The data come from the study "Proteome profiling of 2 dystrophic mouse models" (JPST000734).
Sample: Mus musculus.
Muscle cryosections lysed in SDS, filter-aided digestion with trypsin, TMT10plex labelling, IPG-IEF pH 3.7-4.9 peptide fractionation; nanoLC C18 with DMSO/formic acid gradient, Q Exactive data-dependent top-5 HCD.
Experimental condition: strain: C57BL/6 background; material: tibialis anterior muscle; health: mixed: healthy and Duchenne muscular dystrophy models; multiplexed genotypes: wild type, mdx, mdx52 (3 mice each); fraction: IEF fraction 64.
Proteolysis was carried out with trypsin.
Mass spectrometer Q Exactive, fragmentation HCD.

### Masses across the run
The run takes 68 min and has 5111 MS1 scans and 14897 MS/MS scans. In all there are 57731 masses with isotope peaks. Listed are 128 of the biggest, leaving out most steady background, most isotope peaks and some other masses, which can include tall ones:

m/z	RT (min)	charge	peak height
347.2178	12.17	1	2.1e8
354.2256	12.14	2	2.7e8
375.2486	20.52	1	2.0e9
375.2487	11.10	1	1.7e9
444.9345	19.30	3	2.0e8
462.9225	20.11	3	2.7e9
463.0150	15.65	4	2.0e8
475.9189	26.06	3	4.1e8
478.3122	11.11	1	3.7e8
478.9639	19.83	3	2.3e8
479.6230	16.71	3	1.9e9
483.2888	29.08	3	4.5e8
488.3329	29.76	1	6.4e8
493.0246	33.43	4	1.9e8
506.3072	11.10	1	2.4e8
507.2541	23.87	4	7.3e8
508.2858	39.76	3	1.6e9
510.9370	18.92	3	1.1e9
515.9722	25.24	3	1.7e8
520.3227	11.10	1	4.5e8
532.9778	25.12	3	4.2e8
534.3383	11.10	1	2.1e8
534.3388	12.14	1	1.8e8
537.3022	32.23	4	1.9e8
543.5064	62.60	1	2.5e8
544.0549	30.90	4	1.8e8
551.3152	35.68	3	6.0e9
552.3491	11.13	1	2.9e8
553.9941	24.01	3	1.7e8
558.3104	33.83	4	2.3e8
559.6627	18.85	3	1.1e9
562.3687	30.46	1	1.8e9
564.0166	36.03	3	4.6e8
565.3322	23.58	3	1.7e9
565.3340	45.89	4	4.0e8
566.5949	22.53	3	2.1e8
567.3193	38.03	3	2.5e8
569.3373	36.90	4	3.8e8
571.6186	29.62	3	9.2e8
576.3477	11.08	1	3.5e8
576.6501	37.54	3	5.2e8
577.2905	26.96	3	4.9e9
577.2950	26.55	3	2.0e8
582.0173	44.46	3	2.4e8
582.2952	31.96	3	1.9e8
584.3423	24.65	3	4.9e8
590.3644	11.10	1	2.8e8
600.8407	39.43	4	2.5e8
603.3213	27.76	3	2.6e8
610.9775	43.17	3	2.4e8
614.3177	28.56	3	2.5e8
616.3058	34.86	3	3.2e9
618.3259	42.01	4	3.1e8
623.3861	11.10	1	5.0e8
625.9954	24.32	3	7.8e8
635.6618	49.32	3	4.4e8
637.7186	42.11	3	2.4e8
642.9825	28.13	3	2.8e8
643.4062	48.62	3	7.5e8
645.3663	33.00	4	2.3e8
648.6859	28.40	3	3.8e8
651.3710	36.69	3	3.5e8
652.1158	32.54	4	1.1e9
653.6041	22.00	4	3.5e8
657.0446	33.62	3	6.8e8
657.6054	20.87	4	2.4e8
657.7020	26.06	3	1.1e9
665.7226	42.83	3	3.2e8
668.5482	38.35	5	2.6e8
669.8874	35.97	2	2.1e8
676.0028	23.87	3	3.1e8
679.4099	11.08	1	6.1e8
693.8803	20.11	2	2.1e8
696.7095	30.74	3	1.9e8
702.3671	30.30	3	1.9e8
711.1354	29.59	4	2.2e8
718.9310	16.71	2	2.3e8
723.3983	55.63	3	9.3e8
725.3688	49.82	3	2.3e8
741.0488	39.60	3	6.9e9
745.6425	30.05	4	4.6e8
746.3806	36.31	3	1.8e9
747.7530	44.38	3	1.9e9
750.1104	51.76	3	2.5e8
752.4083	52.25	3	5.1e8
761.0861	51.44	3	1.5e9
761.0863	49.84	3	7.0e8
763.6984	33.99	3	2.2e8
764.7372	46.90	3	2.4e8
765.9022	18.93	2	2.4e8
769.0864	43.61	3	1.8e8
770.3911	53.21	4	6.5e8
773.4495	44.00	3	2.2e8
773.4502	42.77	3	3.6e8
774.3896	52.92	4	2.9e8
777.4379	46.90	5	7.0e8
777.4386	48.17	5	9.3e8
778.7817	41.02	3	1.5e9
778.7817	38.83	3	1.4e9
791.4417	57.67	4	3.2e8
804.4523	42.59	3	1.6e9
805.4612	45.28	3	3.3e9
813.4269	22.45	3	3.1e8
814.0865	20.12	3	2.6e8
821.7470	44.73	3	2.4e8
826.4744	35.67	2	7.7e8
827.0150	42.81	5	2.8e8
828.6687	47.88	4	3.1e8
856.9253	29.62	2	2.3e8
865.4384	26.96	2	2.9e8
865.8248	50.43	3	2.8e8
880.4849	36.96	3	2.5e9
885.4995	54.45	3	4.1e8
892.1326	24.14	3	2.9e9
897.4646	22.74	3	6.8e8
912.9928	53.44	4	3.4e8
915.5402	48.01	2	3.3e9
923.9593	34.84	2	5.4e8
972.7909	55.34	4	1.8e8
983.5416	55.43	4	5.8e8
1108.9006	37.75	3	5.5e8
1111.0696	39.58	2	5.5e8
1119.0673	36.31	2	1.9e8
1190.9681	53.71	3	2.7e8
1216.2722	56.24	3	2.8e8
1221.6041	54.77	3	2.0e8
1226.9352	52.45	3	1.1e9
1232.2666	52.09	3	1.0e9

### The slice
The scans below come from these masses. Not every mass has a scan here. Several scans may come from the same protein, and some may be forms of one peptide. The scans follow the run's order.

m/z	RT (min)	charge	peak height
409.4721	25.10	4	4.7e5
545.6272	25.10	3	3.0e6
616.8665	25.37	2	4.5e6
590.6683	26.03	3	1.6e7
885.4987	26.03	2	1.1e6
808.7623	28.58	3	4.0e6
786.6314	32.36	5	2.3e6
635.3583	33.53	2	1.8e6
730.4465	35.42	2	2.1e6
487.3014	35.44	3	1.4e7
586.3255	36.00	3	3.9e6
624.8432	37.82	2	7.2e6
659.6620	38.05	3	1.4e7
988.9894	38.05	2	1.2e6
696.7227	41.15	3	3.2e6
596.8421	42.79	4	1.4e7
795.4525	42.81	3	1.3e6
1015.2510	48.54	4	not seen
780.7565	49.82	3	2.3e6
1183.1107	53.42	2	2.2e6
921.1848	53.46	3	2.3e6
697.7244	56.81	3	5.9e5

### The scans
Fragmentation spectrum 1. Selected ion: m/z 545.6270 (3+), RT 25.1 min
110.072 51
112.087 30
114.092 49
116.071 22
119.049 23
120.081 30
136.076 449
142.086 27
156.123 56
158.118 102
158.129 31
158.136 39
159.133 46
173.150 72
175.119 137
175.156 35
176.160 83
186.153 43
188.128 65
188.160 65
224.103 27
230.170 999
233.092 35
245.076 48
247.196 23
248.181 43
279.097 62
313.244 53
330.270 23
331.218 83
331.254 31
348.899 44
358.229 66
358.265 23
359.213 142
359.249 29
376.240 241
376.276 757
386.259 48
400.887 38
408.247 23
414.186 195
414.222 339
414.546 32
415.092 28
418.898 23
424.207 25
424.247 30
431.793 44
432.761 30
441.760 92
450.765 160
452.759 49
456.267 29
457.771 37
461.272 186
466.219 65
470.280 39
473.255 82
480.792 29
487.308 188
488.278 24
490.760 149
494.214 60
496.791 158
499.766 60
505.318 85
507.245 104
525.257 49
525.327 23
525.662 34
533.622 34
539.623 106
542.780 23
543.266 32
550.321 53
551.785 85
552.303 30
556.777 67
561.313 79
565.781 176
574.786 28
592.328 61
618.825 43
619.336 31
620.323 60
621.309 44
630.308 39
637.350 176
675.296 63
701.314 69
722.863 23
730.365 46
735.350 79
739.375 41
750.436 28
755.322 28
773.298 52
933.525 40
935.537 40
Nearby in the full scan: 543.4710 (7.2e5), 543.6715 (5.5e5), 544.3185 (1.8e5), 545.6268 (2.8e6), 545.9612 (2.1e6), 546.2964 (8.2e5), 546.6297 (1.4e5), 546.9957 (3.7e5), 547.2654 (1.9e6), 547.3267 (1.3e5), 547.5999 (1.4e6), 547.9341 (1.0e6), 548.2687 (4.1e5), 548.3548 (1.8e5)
Explained peaks:
376.276 → y1
505.318 → y2
431.793 → y3²⁺
359.213 → b1
473.255 → b2
620.323 → b3
773.298 → b4
565.781 → b5²⁺
630.308 → b6²⁺
358.265 → y1-H2O
359.249 → y1-NH3
487.308 → y2-H2O
499.766 → y4-NH3²⁺
556.777 → b5-H2O²⁺
331.218 → a1
592.328 → a3
539.623 → prec-H2O³⁺
415.092 → int. NFD(ca)
120.081 → imm F
230.170 → whole tag
First choice: (tmt)-ENFDK(tmt)EK(tmt) + a calcium ion in place of two protons (+37.947 Da) (site open)
Match confidence: highly likely
Protein: Nebulin (Neb, A0A571BF58)

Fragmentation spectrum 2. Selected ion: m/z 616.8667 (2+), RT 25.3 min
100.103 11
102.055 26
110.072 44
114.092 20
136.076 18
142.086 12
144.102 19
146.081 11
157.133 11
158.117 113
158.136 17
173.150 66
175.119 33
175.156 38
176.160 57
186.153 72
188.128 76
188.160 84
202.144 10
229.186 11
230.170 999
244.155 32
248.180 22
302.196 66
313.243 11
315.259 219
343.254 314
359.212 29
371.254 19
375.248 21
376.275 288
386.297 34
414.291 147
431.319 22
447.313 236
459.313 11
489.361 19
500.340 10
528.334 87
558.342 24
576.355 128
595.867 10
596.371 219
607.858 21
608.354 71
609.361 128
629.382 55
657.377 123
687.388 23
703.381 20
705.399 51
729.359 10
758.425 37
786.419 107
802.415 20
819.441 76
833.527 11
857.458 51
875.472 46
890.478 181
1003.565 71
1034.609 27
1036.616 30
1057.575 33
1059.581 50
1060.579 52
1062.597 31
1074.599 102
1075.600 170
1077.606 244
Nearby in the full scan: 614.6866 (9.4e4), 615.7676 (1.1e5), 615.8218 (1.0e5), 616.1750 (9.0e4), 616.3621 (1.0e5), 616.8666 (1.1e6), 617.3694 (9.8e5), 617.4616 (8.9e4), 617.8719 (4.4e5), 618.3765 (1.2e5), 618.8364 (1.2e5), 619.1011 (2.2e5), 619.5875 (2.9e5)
Explained peaks:
376.275 → y1
447.313 → y2
576.355 → y3
705.399 → y4
819.441 → y5
890.478 → y6
343.254 → b1
414.291 → b2
528.334 → b3
657.377 → b4
786.419 → b5
857.458 → b6
558.342 → y3-H2O
687.388 → y4-H2O
802.415 → y5-NH3
315.259 → a1
386.297 → a2
500.340 → a3
629.382 → a4
758.425 → a5
607.858 → prec-H2O²⁺
608.354 → prec-NH3²⁺
102.055 → imm E
230.170 → whole tag
First choice: (tmt)-LANEEAK(tmt)
Match confidence: almost certain
Protein: Nebulin (Neb, A0A571BF58)

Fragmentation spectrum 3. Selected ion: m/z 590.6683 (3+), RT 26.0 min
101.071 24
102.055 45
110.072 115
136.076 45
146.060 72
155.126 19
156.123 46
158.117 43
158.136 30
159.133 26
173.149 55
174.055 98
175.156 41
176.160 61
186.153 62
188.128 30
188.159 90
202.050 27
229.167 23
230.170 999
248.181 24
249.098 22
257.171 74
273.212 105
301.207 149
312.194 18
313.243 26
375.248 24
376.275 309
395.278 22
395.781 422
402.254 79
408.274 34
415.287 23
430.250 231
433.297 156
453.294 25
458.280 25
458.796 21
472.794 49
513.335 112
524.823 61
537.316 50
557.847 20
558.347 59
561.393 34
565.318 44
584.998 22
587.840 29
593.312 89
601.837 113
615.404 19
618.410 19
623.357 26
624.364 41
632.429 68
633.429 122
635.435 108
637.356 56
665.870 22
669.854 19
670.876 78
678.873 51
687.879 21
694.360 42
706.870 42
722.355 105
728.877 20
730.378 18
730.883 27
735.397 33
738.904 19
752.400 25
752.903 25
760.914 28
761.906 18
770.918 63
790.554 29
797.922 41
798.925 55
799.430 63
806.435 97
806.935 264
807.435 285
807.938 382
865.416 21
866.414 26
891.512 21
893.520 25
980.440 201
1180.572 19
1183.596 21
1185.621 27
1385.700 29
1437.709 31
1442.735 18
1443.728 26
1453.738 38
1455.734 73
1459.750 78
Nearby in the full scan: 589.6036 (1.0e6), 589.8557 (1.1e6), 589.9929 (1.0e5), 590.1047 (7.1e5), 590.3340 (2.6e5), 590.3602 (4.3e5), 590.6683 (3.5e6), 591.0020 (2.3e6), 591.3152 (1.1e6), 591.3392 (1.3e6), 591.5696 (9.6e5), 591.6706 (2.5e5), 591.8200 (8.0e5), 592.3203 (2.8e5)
Explained peaks:
376.275 → y1
433.297 → y2
790.554 → y3
395.781 → y3²⁺
453.294 → y4²⁺
524.823 → y5²⁺
670.876 → y7²⁺
735.397 → y8²⁺
301.207 → b1
430.250 → b2
593.312 → b3
722.355 → b4
865.416 → b5
980.440 → b6
415.287 → y2-H2O
273.212 → a1
402.254 → a2
565.318 → a3
694.360 → a4
102.055 → imm E
136.076 → imm Y
230.170 → whole tag
First choice: (tmt)-AEYEE(me)DK(tmt)GK(tmt)
Match confidence: highly likely
Protein: Nebulin (Neb, A0A571BF58)

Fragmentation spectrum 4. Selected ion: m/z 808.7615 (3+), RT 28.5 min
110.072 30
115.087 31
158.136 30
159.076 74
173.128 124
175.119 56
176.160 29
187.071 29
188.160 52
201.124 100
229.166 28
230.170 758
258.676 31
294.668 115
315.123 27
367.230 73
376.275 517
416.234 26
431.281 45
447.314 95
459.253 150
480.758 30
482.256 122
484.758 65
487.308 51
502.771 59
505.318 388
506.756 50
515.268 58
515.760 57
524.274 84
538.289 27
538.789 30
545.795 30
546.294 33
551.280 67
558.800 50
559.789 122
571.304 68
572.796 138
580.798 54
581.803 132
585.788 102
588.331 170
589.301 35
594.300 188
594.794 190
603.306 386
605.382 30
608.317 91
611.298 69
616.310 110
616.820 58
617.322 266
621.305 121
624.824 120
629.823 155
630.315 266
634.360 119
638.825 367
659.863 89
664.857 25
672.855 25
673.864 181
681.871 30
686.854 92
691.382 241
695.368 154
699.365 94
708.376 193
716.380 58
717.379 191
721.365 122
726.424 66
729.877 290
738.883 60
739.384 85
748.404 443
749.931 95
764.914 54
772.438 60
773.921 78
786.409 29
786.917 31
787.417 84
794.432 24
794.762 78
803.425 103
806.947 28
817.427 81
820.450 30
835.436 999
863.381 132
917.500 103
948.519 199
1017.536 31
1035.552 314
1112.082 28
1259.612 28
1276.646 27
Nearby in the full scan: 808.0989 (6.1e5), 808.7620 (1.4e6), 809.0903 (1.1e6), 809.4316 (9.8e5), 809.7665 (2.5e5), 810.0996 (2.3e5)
Explained peaks:
376.275 → y1
505.318 → y2
634.360 → y3
691.382 → y4
748.404 → y5
835.436 → y6
948.519 → y7
1035.552 → y8
588.331 → b3
294.668 → b3²⁺
803.425 → b5
480.758 → b6²⁺
524.274 → b7²⁺
559.789 → b8²⁺
603.306 → b9²⁺
1276.646 → b10
638.825 → b10²⁺
695.368 → b11²⁺
738.883 → b12²⁺
487.308 → y2-H2O
817.427 → y6-H2O
1017.536 → y8-H2O
571.304 → b3-NH3
699.365 → b4-NH3
515.268 → b7-H2O²⁺
515.760 → b7-NH3²⁺
551.280 → b8-NH3²⁺
594.300 → b9-H2O²⁺
594.794 → b9-NH3²⁺
1259.612 → b10-NH3
629.823 → b10-H2O²⁺
630.315 → b10-NH3²⁺
686.854 → b11-NH3²⁺
729.877 → b12-H2O²⁺
786.917 → b13-NH3²⁺
159.076 → int. SA
173.128 → int. LS-CO
187.071 → int. GE
201.124 → int. LS
230.170 → whole tag
739.384 → b12²⁺ 13C
First choice: (tmt)-SRDQSR(cit)SASALSISGGEEK(tmt)
Match confidence: highly likely
Protein: Nebulin (Neb, A0A571BF58)

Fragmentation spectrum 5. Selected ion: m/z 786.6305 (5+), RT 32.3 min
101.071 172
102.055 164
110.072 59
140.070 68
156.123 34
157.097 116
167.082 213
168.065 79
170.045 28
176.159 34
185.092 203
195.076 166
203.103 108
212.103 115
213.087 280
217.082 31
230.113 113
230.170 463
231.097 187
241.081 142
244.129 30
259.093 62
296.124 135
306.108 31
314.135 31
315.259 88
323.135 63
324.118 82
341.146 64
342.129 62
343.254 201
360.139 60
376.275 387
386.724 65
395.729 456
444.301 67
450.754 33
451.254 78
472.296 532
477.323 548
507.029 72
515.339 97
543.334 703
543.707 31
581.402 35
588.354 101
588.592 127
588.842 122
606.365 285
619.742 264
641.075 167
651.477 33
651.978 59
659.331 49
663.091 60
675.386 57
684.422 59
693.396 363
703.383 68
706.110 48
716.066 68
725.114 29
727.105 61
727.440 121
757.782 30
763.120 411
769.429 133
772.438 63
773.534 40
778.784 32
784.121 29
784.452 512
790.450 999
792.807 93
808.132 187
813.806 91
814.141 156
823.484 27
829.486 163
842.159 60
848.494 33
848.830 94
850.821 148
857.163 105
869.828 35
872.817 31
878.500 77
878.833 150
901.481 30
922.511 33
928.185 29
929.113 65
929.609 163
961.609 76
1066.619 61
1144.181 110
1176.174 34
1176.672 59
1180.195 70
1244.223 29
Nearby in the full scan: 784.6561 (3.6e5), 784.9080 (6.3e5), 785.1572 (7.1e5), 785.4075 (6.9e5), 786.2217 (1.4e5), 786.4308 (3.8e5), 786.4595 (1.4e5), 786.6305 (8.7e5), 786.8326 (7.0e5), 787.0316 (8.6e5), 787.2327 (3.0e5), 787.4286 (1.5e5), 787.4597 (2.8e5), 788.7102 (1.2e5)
Explained peaks:
376.275 → y1
477.323 → y2
606.365 → y3
693.396 → y4
790.450 → y5
395.729 → y5²⁺
651.477 → b3²⁺
773.534 → b5²⁺
641.075 → b8³⁺
727.105 → b10³⁺
1176.174 → b12²⁺
784.452 → b12³⁺
808.132 → b13³⁺
850.821 → b14³⁺
588.354 → y3-H2O
675.386 → y4-H2O
772.438 → y5-H2O
386.724 → y5-H2O²⁺
901.481 → y6-NH3
450.754 → y6-H2O²⁺
296.124 → int. PSE-H2O
314.135 → int. PSE
342.129 → int. TEE-H2O
360.139 → int. TEE
101.071 → imm Q
102.055 → imm E
230.170 → whole tag
451.254 → y6-H2O²⁺ 13C
651.978 → b3²⁺ 13C
727.440 → b10³⁺ 13C
1176.672 → b12²⁺ 13C
First choice: (tmt)-K(tmt)K(tmt)K(tmt)PFM(ox)LDEEGDAQTEETQPSETK(tmt) isolated at M+1
Match confidence: highly likely
Protein: Eukaryotic translation initiation factor 2 subunit 2 (Eif2s2, Q99L45)

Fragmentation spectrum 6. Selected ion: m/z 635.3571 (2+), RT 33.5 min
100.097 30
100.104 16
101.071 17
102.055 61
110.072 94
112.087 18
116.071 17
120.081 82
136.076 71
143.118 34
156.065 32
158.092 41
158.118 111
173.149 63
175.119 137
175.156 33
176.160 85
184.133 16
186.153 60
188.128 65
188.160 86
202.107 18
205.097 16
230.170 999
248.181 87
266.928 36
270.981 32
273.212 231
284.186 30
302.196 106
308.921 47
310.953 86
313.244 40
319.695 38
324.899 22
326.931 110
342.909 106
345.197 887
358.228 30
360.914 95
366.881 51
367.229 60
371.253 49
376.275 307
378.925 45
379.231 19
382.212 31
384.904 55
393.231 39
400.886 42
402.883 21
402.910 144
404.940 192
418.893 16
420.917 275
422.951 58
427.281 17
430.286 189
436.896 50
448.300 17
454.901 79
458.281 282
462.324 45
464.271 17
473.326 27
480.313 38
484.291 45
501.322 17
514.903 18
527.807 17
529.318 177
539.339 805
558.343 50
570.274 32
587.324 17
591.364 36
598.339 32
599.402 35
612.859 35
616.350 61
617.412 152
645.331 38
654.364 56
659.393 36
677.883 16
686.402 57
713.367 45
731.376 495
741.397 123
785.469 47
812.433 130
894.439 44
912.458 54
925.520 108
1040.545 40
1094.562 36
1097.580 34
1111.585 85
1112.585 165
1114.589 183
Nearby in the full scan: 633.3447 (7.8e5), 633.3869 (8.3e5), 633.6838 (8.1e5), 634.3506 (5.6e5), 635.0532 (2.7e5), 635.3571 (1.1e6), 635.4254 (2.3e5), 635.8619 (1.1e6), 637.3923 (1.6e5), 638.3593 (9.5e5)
Explained peaks:
376.275 → y1
539.339 → y2
654.364 → y3
741.397 → y4
812.433 → y5
925.520 → y6
345.197 → b1
458.281 → b2
529.318 → b3
616.350 → b4
731.376 → b5
894.439 → b6
598.339 → b4-H2O
713.367 → b5-H2O
430.286 → a2
501.322 → a3
136.076 → imm Y
230.170 → whole tag
First choice: (tmt)-DIASDYK(tmt)
Match confidence: almost certain
Protein: Nebulin (Neb, A0A571BF58)

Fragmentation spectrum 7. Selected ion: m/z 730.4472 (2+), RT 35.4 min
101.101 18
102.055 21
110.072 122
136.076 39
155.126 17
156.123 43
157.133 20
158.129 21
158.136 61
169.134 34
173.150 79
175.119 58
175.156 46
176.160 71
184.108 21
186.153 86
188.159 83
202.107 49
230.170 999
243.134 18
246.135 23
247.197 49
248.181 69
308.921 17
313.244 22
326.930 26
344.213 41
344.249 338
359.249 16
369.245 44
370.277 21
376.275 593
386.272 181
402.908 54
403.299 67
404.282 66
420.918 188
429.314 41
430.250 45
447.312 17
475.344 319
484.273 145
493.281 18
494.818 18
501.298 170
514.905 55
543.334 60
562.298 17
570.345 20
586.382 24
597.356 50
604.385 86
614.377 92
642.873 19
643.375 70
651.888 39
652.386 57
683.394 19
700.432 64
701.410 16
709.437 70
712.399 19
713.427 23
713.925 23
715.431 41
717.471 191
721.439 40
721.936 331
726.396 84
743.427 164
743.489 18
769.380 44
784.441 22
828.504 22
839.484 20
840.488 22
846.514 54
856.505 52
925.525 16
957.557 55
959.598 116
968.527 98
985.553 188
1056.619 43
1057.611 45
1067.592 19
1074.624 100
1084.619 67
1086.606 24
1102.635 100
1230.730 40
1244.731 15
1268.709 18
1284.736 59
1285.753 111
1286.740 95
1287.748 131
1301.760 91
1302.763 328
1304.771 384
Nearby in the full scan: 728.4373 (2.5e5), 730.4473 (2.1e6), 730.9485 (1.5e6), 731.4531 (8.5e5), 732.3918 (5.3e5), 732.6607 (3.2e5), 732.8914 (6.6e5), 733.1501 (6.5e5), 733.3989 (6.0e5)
Explained peaks:
376.275 → y1
475.344 → y2
604.385 → y3
717.471 → y4
846.514 → y5
959.598 → y6
1074.624 → y7
386.272 → b1
501.298 → b2
614.377 → b3
743.427 → b4
856.505 → b5
985.553 → b6
493.281 → b6²⁺
1084.619 → b7
359.249 → y1-NH3
828.504 → y5-H2O
1056.619 → y7-H2O
484.273 → b2-NH3
597.356 → b3-NH3
726.396 → b4-NH3
839.484 → b5-NH3
968.527 → b6-NH3
1067.592 → b7-NH3
586.382 → a3
715.431 → a4
957.557 → a6
721.439 → prec-H2O²⁺
721.936 → prec-NH3²⁺
102.055 → imm E
230.170 → whole tag
First choice: (tmt)-RDLELEVK(tmt)
Match confidence: almost certain
Protein: Nebulin (Neb, A0A571BF58)

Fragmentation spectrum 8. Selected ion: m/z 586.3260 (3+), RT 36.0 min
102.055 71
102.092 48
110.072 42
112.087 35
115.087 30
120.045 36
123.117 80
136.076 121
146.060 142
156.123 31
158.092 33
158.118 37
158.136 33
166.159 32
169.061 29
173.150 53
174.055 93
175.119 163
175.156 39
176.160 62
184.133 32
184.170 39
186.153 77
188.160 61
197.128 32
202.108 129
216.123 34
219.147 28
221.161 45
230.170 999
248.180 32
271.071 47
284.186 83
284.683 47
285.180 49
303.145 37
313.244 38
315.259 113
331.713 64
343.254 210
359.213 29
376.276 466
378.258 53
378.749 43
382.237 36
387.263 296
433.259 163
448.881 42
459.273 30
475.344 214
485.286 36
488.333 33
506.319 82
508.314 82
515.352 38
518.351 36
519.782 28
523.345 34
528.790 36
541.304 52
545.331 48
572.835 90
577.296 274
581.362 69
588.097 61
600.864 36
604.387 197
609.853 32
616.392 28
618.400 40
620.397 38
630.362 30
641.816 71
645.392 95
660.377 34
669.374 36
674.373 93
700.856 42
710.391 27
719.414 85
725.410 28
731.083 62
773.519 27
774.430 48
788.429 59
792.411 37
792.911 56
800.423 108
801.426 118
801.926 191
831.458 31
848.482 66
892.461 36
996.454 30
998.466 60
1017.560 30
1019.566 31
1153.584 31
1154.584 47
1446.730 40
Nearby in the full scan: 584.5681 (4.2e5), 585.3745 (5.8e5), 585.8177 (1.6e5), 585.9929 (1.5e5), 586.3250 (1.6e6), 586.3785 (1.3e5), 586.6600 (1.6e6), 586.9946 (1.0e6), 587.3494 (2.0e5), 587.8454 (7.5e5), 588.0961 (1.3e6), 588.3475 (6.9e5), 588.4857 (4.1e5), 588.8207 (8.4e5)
Explained peaks:
376.276 → y1
475.344 → y2
604.387 → y3
719.414 → y4
343.254 → b1
506.319 → b2
331.713 → b3²⁺
848.482 → b5
519.782 → b6²⁺
1153.584 → b7
577.296 → b7²⁺
641.816 → b8²⁺
892.461 → y5-NH3
645.392 → b3-NH3
774.430 → b4-NH3
831.458 → b5-NH3
315.259 → a1
102.055 → imm E
112.087 → imm R-NH3
136.076 → imm Y
230.170 → whole tag
First choice: (tmt)-LYREGW(kyn)DEVK(tmt)
Match confidence: highly likely
Protein: Nebulin (Neb, A0A571BF58)

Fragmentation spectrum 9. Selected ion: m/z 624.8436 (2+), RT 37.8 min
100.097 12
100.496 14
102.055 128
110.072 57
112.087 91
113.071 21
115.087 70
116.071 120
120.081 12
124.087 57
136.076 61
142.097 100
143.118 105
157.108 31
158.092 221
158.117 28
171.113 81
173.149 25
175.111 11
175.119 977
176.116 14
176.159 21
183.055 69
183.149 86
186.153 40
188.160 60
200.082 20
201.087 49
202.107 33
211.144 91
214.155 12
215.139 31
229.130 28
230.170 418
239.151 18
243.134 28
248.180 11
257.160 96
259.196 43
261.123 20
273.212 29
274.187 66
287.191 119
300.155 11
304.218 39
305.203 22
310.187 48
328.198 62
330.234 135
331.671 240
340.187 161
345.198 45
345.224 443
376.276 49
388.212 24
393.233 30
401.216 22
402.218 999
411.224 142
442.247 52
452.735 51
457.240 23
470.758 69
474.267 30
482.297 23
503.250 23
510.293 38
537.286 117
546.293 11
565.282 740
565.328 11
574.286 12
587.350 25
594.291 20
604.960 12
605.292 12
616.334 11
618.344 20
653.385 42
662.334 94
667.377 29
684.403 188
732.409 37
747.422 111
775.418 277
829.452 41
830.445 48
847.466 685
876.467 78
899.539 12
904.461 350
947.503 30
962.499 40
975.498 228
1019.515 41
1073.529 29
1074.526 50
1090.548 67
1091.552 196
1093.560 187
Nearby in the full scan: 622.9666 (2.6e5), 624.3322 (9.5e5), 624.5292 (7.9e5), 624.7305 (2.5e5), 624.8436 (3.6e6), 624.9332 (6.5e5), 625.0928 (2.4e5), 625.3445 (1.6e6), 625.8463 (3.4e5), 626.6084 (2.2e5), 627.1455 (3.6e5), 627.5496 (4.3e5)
Explained peaks:
175.119 → y1
274.187 → y2
345.224 → y3
474.267 → y4
587.350 → y5
684.403 → y6
847.466 → y7
962.499 → y8
287.191 → b1
402.218 → b2
565.282 → b3
662.334 → b4
775.418 → b5
904.461 → b6
975.498 → b7
157.108 → y1-H2O
158.092 → y1-NH3
257.160 → y2-NH3
328.198 → y3-NH3
457.240 → y4-NH3
667.377 → y6-NH3
829.452 → y7-H2O
830.445 → y7-NH3
259.196 → a1
537.286 → a3
747.422 → a5
876.467 → a6
947.503 → a7
616.334 → prec-NH3²⁺
143.118 → int. AV-CO
171.113 → int. AV
183.149 → int. PL-CO
201.087 → int. EA
211.144 → int. PL
215.139 → int. LE-CO
243.134 → int. LE
261.123 → int. YP
300.155 → int. EAV
340.187 → int. PLE
411.224 → int. PLEA
503.250 → int. YPLE
510.293 → int. PLEAV
102.055 → imm E
112.087 → imm R-NH3
136.076 → imm Y
230.170 → whole tag
First choice: (tmt)-GDYPLEAVR
Match confidence: almost certain
Protein: Pyruvate kinase PKM (Pkm, P52480)

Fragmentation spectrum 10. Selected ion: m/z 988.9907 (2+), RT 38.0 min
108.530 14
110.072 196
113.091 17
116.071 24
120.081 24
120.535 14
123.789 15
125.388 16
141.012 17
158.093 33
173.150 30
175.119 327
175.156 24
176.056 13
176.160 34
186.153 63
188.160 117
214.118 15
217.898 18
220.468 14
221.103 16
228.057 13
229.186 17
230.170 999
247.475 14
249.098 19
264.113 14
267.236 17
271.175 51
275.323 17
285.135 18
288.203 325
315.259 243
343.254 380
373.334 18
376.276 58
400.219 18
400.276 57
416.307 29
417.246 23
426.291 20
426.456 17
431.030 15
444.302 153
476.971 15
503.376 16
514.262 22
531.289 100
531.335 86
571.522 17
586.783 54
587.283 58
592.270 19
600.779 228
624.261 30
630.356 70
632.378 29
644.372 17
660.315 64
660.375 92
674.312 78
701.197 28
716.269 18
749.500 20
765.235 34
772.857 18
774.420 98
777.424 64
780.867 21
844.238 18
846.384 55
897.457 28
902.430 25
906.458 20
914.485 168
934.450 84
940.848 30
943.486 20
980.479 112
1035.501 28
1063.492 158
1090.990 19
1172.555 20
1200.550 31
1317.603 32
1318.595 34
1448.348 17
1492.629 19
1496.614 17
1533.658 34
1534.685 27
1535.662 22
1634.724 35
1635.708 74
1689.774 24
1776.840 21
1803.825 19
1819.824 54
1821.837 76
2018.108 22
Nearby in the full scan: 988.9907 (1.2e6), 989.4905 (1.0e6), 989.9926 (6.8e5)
Explained peaks:
175.119 → y1
288.203 → y2
417.246 → y3
531.289 → y4
630.356 → y5
777.424 → y6
914.485 → y7
1317.603 → y10
1634.724 → y13
343.254 → b1
444.302 → b2
531.335 → b3
660.375 → b4
774.420 → b5
934.450 → b6
1063.492 → b7
1200.550 → b8
600.779 → b8²⁺
674.312 → b9²⁺
780.867 → b11²⁺
1689.774 → b12
158.093 → y1-NH3
271.175 → y2-NH3
400.219 → y3-NH3
514.262 → y4-NH3
897.457 → y7-NH3
426.291 → b2-H2O
592.270 → b8-NH3²⁺
315.259 → a1
416.307 → a2
632.378 → a4
906.458 → a6
1035.501 → a7
1172.555 → a8
980.479 → prec-NH3²⁺
214.118 → int. VN
285.135 → int. HF
110.072 → imm H
120.081 → imm F
230.170 → whole tag
First choice: (tmt)-LTSENC(cam)EHFVNELR
Match confidence: almost certain
Protein: Phospholipase A and acyltransferase 3 (Plaat3, Q8R3U1)

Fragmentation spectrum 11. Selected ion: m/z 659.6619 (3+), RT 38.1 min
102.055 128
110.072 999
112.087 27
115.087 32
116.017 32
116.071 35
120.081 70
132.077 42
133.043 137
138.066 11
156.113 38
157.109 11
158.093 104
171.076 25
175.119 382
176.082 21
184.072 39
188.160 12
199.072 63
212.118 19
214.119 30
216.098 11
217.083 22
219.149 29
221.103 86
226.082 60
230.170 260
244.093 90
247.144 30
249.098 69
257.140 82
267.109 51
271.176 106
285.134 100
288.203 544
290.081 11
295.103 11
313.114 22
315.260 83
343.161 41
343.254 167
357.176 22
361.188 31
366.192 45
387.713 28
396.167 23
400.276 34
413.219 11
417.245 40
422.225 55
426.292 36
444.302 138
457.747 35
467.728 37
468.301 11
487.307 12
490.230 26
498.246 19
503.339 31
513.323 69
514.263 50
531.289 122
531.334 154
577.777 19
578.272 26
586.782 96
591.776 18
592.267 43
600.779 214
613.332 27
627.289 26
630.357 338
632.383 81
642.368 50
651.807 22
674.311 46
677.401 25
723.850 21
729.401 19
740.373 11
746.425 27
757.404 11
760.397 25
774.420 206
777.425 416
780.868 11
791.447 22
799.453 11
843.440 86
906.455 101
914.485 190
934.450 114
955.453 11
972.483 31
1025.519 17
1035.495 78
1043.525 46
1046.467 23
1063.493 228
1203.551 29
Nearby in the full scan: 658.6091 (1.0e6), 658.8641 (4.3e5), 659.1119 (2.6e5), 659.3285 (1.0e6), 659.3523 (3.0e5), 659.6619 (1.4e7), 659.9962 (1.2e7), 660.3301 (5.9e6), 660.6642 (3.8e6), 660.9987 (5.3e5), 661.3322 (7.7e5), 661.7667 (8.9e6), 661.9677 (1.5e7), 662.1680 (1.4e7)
Same neutral mass as scan 10, in a different charge state and at about the same time. The peaks in common include scan 10's b11²⁺, y1, y2, y3, y4, y5, y6 and y7.
Explained peaks:
175.119 → y1
288.203 → y2
417.245 → y3
531.289 → y4
630.357 → y5
777.425 → y6
914.485 → y7
457.747 → y7²⁺
1043.525 → y8
1203.551 → y9
343.254 → b1
444.302 → b2
531.334 → b3
774.420 → b5
934.450 → b6
1063.493 → b7
600.779 → b8²⁺
674.311 → b9²⁺
723.850 → b10²⁺
780.868 → b11²⁺
157.109 → y1-H2O
158.093 → y1-NH3
271.176 → y2-NH3
514.263 → y4-NH3
257.140 → y4-H2O²⁺
613.332 → y5-NH3
760.397 → y6-NH3
1025.519 → y8-H2O
426.292 → b2-H2O
513.323 → b3-H2O
642.368 → b4-H2O
1046.467 → b7-NH3
591.776 → b8-H2O²⁺
592.267 → b8-NH3²⁺
315.260 → a1
503.339 → a3
746.425 → a5
906.455 → a6
1035.495 → a7
199.072 → int. SE-H2O
214.119 → int. VN
216.098 → int. EN-CO
217.083 → int. SE
219.149 → int. FV-CO
226.082 → int. EN-H2O
244.093 → int. EN
247.144 → int. FV
249.098 → int. EH-H2O
267.109 → int. EH
285.134 → int. HF
290.081 → int. C(cam)E
343.161 → int. VNE
357.176 → int. NEL
361.188 → int. FVN
490.230 → int. FVNE
498.246 → int. HFVN
102.055 → imm E
110.072 → imm H
112.087 → imm R-NH3
120.081 → imm F
133.043 → imm C(cam)
230.170 → whole tag
First choice: (tmt)-LTSENC(cam)EHFVNELR
Match confidence: almost certain
Protein: Phospholipase A and acyltransferase 3 (Plaat3, Q8R3U1)

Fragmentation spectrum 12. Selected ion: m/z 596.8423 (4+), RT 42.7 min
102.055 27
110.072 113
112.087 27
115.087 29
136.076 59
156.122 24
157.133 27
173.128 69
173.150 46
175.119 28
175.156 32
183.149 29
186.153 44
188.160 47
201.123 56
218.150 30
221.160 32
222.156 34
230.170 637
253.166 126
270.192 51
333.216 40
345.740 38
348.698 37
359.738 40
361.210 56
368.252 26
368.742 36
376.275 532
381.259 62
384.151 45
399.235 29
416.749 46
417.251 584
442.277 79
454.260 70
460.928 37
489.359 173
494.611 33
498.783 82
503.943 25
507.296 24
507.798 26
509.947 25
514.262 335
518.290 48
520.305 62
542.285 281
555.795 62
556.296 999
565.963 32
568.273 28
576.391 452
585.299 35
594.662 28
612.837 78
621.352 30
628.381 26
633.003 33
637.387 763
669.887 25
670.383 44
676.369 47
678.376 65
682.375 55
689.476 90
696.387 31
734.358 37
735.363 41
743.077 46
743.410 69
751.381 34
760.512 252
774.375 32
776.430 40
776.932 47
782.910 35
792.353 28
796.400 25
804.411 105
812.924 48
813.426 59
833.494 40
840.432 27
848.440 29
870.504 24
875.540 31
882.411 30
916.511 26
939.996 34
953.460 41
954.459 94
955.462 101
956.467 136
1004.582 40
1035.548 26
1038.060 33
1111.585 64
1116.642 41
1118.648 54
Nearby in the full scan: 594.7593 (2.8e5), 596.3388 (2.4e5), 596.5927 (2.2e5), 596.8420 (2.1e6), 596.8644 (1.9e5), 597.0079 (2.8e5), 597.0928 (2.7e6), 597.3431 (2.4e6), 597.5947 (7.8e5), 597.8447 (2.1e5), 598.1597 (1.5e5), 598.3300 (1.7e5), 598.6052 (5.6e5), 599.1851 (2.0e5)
Explained peaks:
376.275 → y1
489.359 → y2
576.391 → y3
689.476 → y4
760.512 → y5
875.540 → y6
1004.582 → y7
637.387 → y9²⁺
776.430 → y11²⁺
361.210 → b1
359.738 → b2²⁺
833.494 → b3
417.251 → b3²⁺
498.783 → b4²⁺
1111.585 → b5
556.296 → b5²⁺
612.837 → b6²⁺
460.928 → b7³⁺
503.943 → b8³⁺
812.924 → b9²⁺
542.285 → b9³⁺
848.440 → b10²⁺
565.963 → b10³⁺
628.381 → y9-H2O²⁺
682.375 → b7-NH3²⁺
804.411 → b9-NH3²⁺
333.216 → a1
173.128 → int. IS-CO
201.123 → int. IS
270.192 → int. LR
399.235 → int. LRE
514.262 → int. DLRE
751.381 → int. K(tmt)DYD
102.055 → imm E
112.087 → imm R-NH3
136.076 → imm Y
230.170 → whole tag
776.932 → y11²⁺ 13C
813.426 → b9²⁺ 13C
First choice: (tmt)-MK(tmt)DYDLREDAISIK(tmt)
Match confidence: almost certain
Protein: Nebulin (Neb, A0A571BF58)

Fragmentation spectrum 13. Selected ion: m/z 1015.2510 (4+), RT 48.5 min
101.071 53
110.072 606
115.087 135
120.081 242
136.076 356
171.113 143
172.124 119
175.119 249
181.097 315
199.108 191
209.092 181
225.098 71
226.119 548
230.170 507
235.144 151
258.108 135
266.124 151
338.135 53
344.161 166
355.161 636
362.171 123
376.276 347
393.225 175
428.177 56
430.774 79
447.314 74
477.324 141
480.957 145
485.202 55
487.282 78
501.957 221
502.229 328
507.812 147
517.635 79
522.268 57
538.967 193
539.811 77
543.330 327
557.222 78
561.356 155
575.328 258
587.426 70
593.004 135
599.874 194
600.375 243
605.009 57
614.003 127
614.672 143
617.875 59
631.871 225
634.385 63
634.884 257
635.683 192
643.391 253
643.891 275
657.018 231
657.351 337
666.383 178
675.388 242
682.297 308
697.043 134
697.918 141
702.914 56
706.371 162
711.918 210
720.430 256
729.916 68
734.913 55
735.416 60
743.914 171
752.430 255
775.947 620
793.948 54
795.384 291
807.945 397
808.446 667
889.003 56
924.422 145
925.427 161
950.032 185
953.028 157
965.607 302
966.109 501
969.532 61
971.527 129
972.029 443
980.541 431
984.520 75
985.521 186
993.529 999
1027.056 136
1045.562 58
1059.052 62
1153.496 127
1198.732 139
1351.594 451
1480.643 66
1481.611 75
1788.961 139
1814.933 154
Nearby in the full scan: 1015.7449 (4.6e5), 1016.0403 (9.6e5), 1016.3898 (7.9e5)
Explained peaks:
175.119 → y1
393.225 → y3
522.268 → y4
682.297 → y5
795.384 → y6
924.422 → y7
1153.496 → y9
1351.594 → y11
1480.643 → y12
587.426 → b1
430.774 → b3²⁺
539.811 → b5²⁺
575.328 → b6²⁺
631.871 → b7²⁺
675.388 → b8²⁺
743.914 → b9²⁺
807.945 → b10²⁺
538.967 → b10³⁺
614.003 → b12³⁺
657.018 → b13³⁺
1198.732 → b7-CH4SO
666.383 → b8-H2O²⁺
734.913 → b9-H2O²⁺
344.161 → int. PTY-H2O
355.161 → int. PQE
362.171 → int. PTY
428.177 → int. PTND
502.229 → int. PQEF
557.222 → int. PTNDE
101.071 → imm Q
110.072 → imm H
120.081 → imm F
136.076 → imm Y
230.170 → whole tag
657.351 → b13³⁺ 13C
735.416 → b9-H2O²⁺ 13C
808.446 → b10²⁺ 13C
925.427 → y7 13C
First choice: (tmt)-K(tmt)LC(cam)M(ox)AALSHQPQEFPTYVEPTNDEIC(cam)EAFR isolated at M+2
Match confidence: more likely than not
Competing matches: (tmt)-K(tmt)LC(cam)M(ox)AALSHQPQ(deam)EFPTYVEPTNDEIC(cam)EAFR isolated at M+1 - less likely; (tmt)-K(tmt)LC(cam)M(ox)AALSHQ(deam)PQEFPTYVEPTNDEIC(cam)EAFR isolated at M+1 - less likely
Protein: Vitamin D-binding protein (Gc, P21614)

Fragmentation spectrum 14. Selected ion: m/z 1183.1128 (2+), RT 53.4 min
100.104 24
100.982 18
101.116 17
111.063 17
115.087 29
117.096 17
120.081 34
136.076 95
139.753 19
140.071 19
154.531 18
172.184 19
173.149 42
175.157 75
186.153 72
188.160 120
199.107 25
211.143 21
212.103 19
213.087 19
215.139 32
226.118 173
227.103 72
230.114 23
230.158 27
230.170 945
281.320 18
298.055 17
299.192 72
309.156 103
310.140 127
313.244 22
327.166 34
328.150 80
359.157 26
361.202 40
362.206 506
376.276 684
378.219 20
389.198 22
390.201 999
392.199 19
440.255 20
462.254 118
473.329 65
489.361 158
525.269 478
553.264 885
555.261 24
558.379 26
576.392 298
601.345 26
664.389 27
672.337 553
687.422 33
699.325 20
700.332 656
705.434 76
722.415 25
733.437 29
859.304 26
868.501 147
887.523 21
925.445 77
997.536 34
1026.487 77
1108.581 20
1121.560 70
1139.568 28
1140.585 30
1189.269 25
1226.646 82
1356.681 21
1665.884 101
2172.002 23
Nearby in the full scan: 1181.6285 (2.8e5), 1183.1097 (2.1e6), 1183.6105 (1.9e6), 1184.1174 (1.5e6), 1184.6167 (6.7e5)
Explained peaks:
376.276 → y1
489.361 → y2
576.392 → y3
705.434 → y4
868.501 → y5
997.536 → y6
1226.646 → y8
1665.884 → y12
390.201 → b1
553.264 → b2
700.332 → b3
925.445 → b5
1026.487 → b6
1139.568 → b7
558.379 → y3-H2O
687.422 → y4-H2O
1108.581 → y7-NH3
1121.560 → b7-H2O
362.206 → a1
525.269 → a2
672.337 → a3
212.103 → int. QT-H2O
215.139 → int. TI
226.118 → int. PQ
230.114 → int. QT
309.156 → int. PQT-H2O
327.166 → int. PQT
359.157 → int. TQE
120.081 → imm F
136.076 → imm Y
230.170 → whole tag
First choice: (tmt)-C(cam)YFPQTITQEYESIK(tmt)
Match confidence: almost certain
Protein: Nebulin (Neb, A0A571BF58)

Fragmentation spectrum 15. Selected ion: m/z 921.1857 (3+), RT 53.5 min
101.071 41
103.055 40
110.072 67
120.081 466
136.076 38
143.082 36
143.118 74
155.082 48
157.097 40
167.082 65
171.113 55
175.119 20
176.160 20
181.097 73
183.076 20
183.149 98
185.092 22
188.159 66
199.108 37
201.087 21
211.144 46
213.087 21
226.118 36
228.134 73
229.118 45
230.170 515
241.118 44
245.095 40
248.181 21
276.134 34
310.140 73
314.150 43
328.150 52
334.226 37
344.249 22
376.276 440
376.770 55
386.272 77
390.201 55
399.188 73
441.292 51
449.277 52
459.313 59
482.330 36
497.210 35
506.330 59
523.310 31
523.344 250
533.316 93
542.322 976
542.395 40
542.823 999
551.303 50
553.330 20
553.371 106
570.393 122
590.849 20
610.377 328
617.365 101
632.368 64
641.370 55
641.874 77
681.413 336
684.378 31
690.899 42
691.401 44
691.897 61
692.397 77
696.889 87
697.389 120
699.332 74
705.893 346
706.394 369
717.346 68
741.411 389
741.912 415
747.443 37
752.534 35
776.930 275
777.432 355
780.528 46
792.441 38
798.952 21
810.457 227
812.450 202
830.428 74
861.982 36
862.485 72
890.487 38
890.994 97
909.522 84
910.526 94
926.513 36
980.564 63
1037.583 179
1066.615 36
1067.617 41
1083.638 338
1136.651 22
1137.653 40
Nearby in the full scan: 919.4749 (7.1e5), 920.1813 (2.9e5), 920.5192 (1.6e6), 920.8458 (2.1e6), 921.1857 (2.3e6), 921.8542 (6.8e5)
Explained peaks:
376.276 → y1
523.344 → y2
610.377 → y3
681.413 → y4
810.457 → y5
909.522 → y6
980.564 → y7
1037.583 → y8
1136.651 → y9
386.272 → b1
570.393 → b3
334.226 → b4²⁺
780.528 → b5
441.292 → b6²⁺
1083.638 → b8
542.322 → b8²⁺
590.849 → b9²⁺
641.370 → b10²⁺
705.893 → b11²⁺
741.411 → b12²⁺
776.930 → b13²⁺
812.450 → b14²⁺
861.982 → b15²⁺
890.487 → b16²⁺
792.441 → y5-H2O
482.330 → b2-NH3
553.371 → b3-NH3
1066.615 → b8-NH3
533.316 → b8-H2O²⁺
632.368 → b10-H2O²⁺
696.889 → b11-H2O²⁺
542.395 → a3
752.534 → a5
143.082 → int. AA
143.118 → int. AV-CO
157.097 → int. VG
171.113 → int. AV
181.097 → int. PT-H2O
183.076 → int. EA-H2O
183.149 → int. PI-CO
185.092 → int. DP-CO
199.108 → int. PT
201.087 → int. EA
211.144 → int. PI
213.087 → int. DP
228.134 → int. AVG
229.118 → int. VE
310.140 → int. PTE-H2O
328.150 → int. PTE
399.188 → int. PTEA
120.081 → imm F
230.170 → whole tag
542.823 → b8²⁺ 13C
641.874 → b10²⁺ 13C
697.389 → b11-H2O²⁺ 13C
706.394 → b11²⁺ 13C
741.912 → b12²⁺ 13C
777.432 → b13²⁺ 13C
862.485 → b15²⁺ 13C
890.994 → b16²⁺ 13C
910.526 → y6 13C
1067.617 → b8-NH3 13C
1137.653 → y9 13C
First choice: (tmt)-RLAPITSDPTEAAAVGAVEASFK(tmt) isolated at M+2
Match confidence: almost certain
Protein: Pyruvate kinase PKM (Pkm, P52480)

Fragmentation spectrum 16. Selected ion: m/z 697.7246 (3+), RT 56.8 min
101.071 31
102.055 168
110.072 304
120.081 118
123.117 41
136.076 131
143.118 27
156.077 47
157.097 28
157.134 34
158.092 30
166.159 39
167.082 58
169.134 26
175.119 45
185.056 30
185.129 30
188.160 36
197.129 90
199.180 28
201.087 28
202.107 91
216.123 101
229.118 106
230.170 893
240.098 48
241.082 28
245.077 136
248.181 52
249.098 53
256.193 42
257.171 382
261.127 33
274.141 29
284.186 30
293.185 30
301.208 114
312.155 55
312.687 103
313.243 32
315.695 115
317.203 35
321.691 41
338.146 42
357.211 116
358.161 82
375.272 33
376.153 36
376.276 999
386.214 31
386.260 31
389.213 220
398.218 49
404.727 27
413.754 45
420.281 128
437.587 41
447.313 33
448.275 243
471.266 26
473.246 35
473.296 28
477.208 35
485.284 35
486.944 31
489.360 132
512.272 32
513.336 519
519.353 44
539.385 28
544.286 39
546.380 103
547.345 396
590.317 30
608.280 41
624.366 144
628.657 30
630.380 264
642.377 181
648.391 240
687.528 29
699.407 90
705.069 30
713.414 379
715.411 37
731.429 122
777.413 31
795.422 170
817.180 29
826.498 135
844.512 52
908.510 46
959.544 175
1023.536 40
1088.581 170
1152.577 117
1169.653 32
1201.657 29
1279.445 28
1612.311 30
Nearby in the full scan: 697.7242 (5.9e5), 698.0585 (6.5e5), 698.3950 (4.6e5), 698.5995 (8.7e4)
Explained peaks:
376.276 → y1
513.336 → y2
257.171 → y2²⁺
642.377 → y3
321.691 → y3²⁺
713.414 → y4
357.211 → y4²⁺
826.498 → y5
413.754 → y5²⁺
301.208 → b1
448.275 → b2
547.345 → b3
648.391 → b4
795.422 → b5
908.510 → b6
1023.536 → b7
1152.577 → b8
624.366 → y3-H2O
312.687 → y3-H2O²⁺
630.380 → b4-H2O
731.429 → b5-CH4SO
777.413 → b5-H2O
844.512 → b6-CH4SO
959.544 → b7-CH4SO
1088.581 → b8-CH4SO
420.281 → a2
519.353 → a3
157.134 → int. LA-CO
185.129 → int. LA
201.087 → int. AE
229.118 → int. LD
245.077 → int. DE
261.127 → int. M(ox)L
338.146 → int. AEH
358.161 → int. LDE
376.153 → int. M(ox)LD
102.055 → imm E
110.072 → imm H
120.081 → imm F
230.170 → whole tag
First choice: (tmt)-AFVTM(ox)LDELLAEHK(tmt)
Match confidence: almost certain
Protein: Cytochrome P450 (Cyp2d22, Q9JKY7)

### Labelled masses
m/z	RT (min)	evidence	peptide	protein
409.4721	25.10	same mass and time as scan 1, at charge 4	(tmt)-ENFDK(tmt)EK(tmt) with a calcium ion in place of two protons (+37.947 Da) (unlocalised)	Neb
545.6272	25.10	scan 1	(tmt)-ENFDK(tmt)EK(tmt) and a calcium ion in place of two protons (+37.947 Da), position not fixed by the fragments	Neb
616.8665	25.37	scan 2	(tmt)-LANEEAK(tmt)	Neb
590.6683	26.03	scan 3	(tmt)-AEYEE(me)DK(tmt)GK(tmt)	Neb
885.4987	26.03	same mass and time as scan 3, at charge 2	(tmt)-AEYEE(me)DK(tmt)GK(tmt)	Neb
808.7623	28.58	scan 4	(tmt)-SRDQSR(cit)SASALSISGGEEK(tmt)	Neb
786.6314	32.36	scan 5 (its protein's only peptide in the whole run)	(tmt)-K(tmt)K(tmt)K(tmt)PFM(ox)LDEEGDAQTEETQPSETK(tmt) isolated at M+1	Eif2s2 (rests on one peptide)
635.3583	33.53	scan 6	(tmt)-DIASDYK(tmt)	Neb
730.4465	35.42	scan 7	(tmt)-RDLELEVK(tmt)	Neb
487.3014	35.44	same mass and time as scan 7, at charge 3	(tmt)-RDLELEVK(tmt)	Neb
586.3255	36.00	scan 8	(tmt)-LYREGW(kyn)DEVK(tmt)	Neb
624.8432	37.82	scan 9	(tmt)-GDYPLEAVR	Pkm
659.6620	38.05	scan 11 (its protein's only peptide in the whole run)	(tmt)-LTSENC(cam)EHFVNELR	Plaat3 (rests on one peptide)
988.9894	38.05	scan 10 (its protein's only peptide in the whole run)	(tmt)-LTSENC(cam)EHFVNELR	Plaat3 (rests on one peptide)
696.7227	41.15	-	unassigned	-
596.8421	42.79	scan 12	(tmt)-MK(tmt)DYDLREDAISIK(tmt)	Neb
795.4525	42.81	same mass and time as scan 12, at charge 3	(tmt)-MK(tmt)DYDLREDAISIK(tmt)	Neb
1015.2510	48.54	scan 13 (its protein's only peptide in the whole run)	(tmt)-K(tmt)LC(cam)M(ox)AALSHQPQEFPTYVEPTNDEIC(cam)EAFR isolated at M+2 (uncertain)	Gc (rests on one peptide)
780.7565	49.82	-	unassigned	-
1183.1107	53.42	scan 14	(tmt)-C(cam)YFPQTITQEYESIK(tmt)	Neb
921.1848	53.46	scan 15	(tmt)-RLAPITSDPTEAAAVGAVEASFK(tmt) isolated at M+2	Pkm
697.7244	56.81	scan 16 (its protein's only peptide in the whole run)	(tmt)-AFVTM(ox)LDELLAEHK(tmt)	Cyp2d22 (rests on one peptide)

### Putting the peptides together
- Scans 1, 2, 3, 4, 6, 7, 8, 12 and 14: 9 peptides of Nebulin (Neb, A0A571BF58). These scans cover residues 702-725, 1808-1814, 2998-3004, 3977-3990, 4696-4705, 6556-6562, 6772-6779 and 7386-7404 of its 7523 residues.
- Scans 9 and 15: 2 peptides of Pyruvate kinase PKM (Pkm, P52480). These scans cover residues 368-376 and 400-422 of its 531 residues.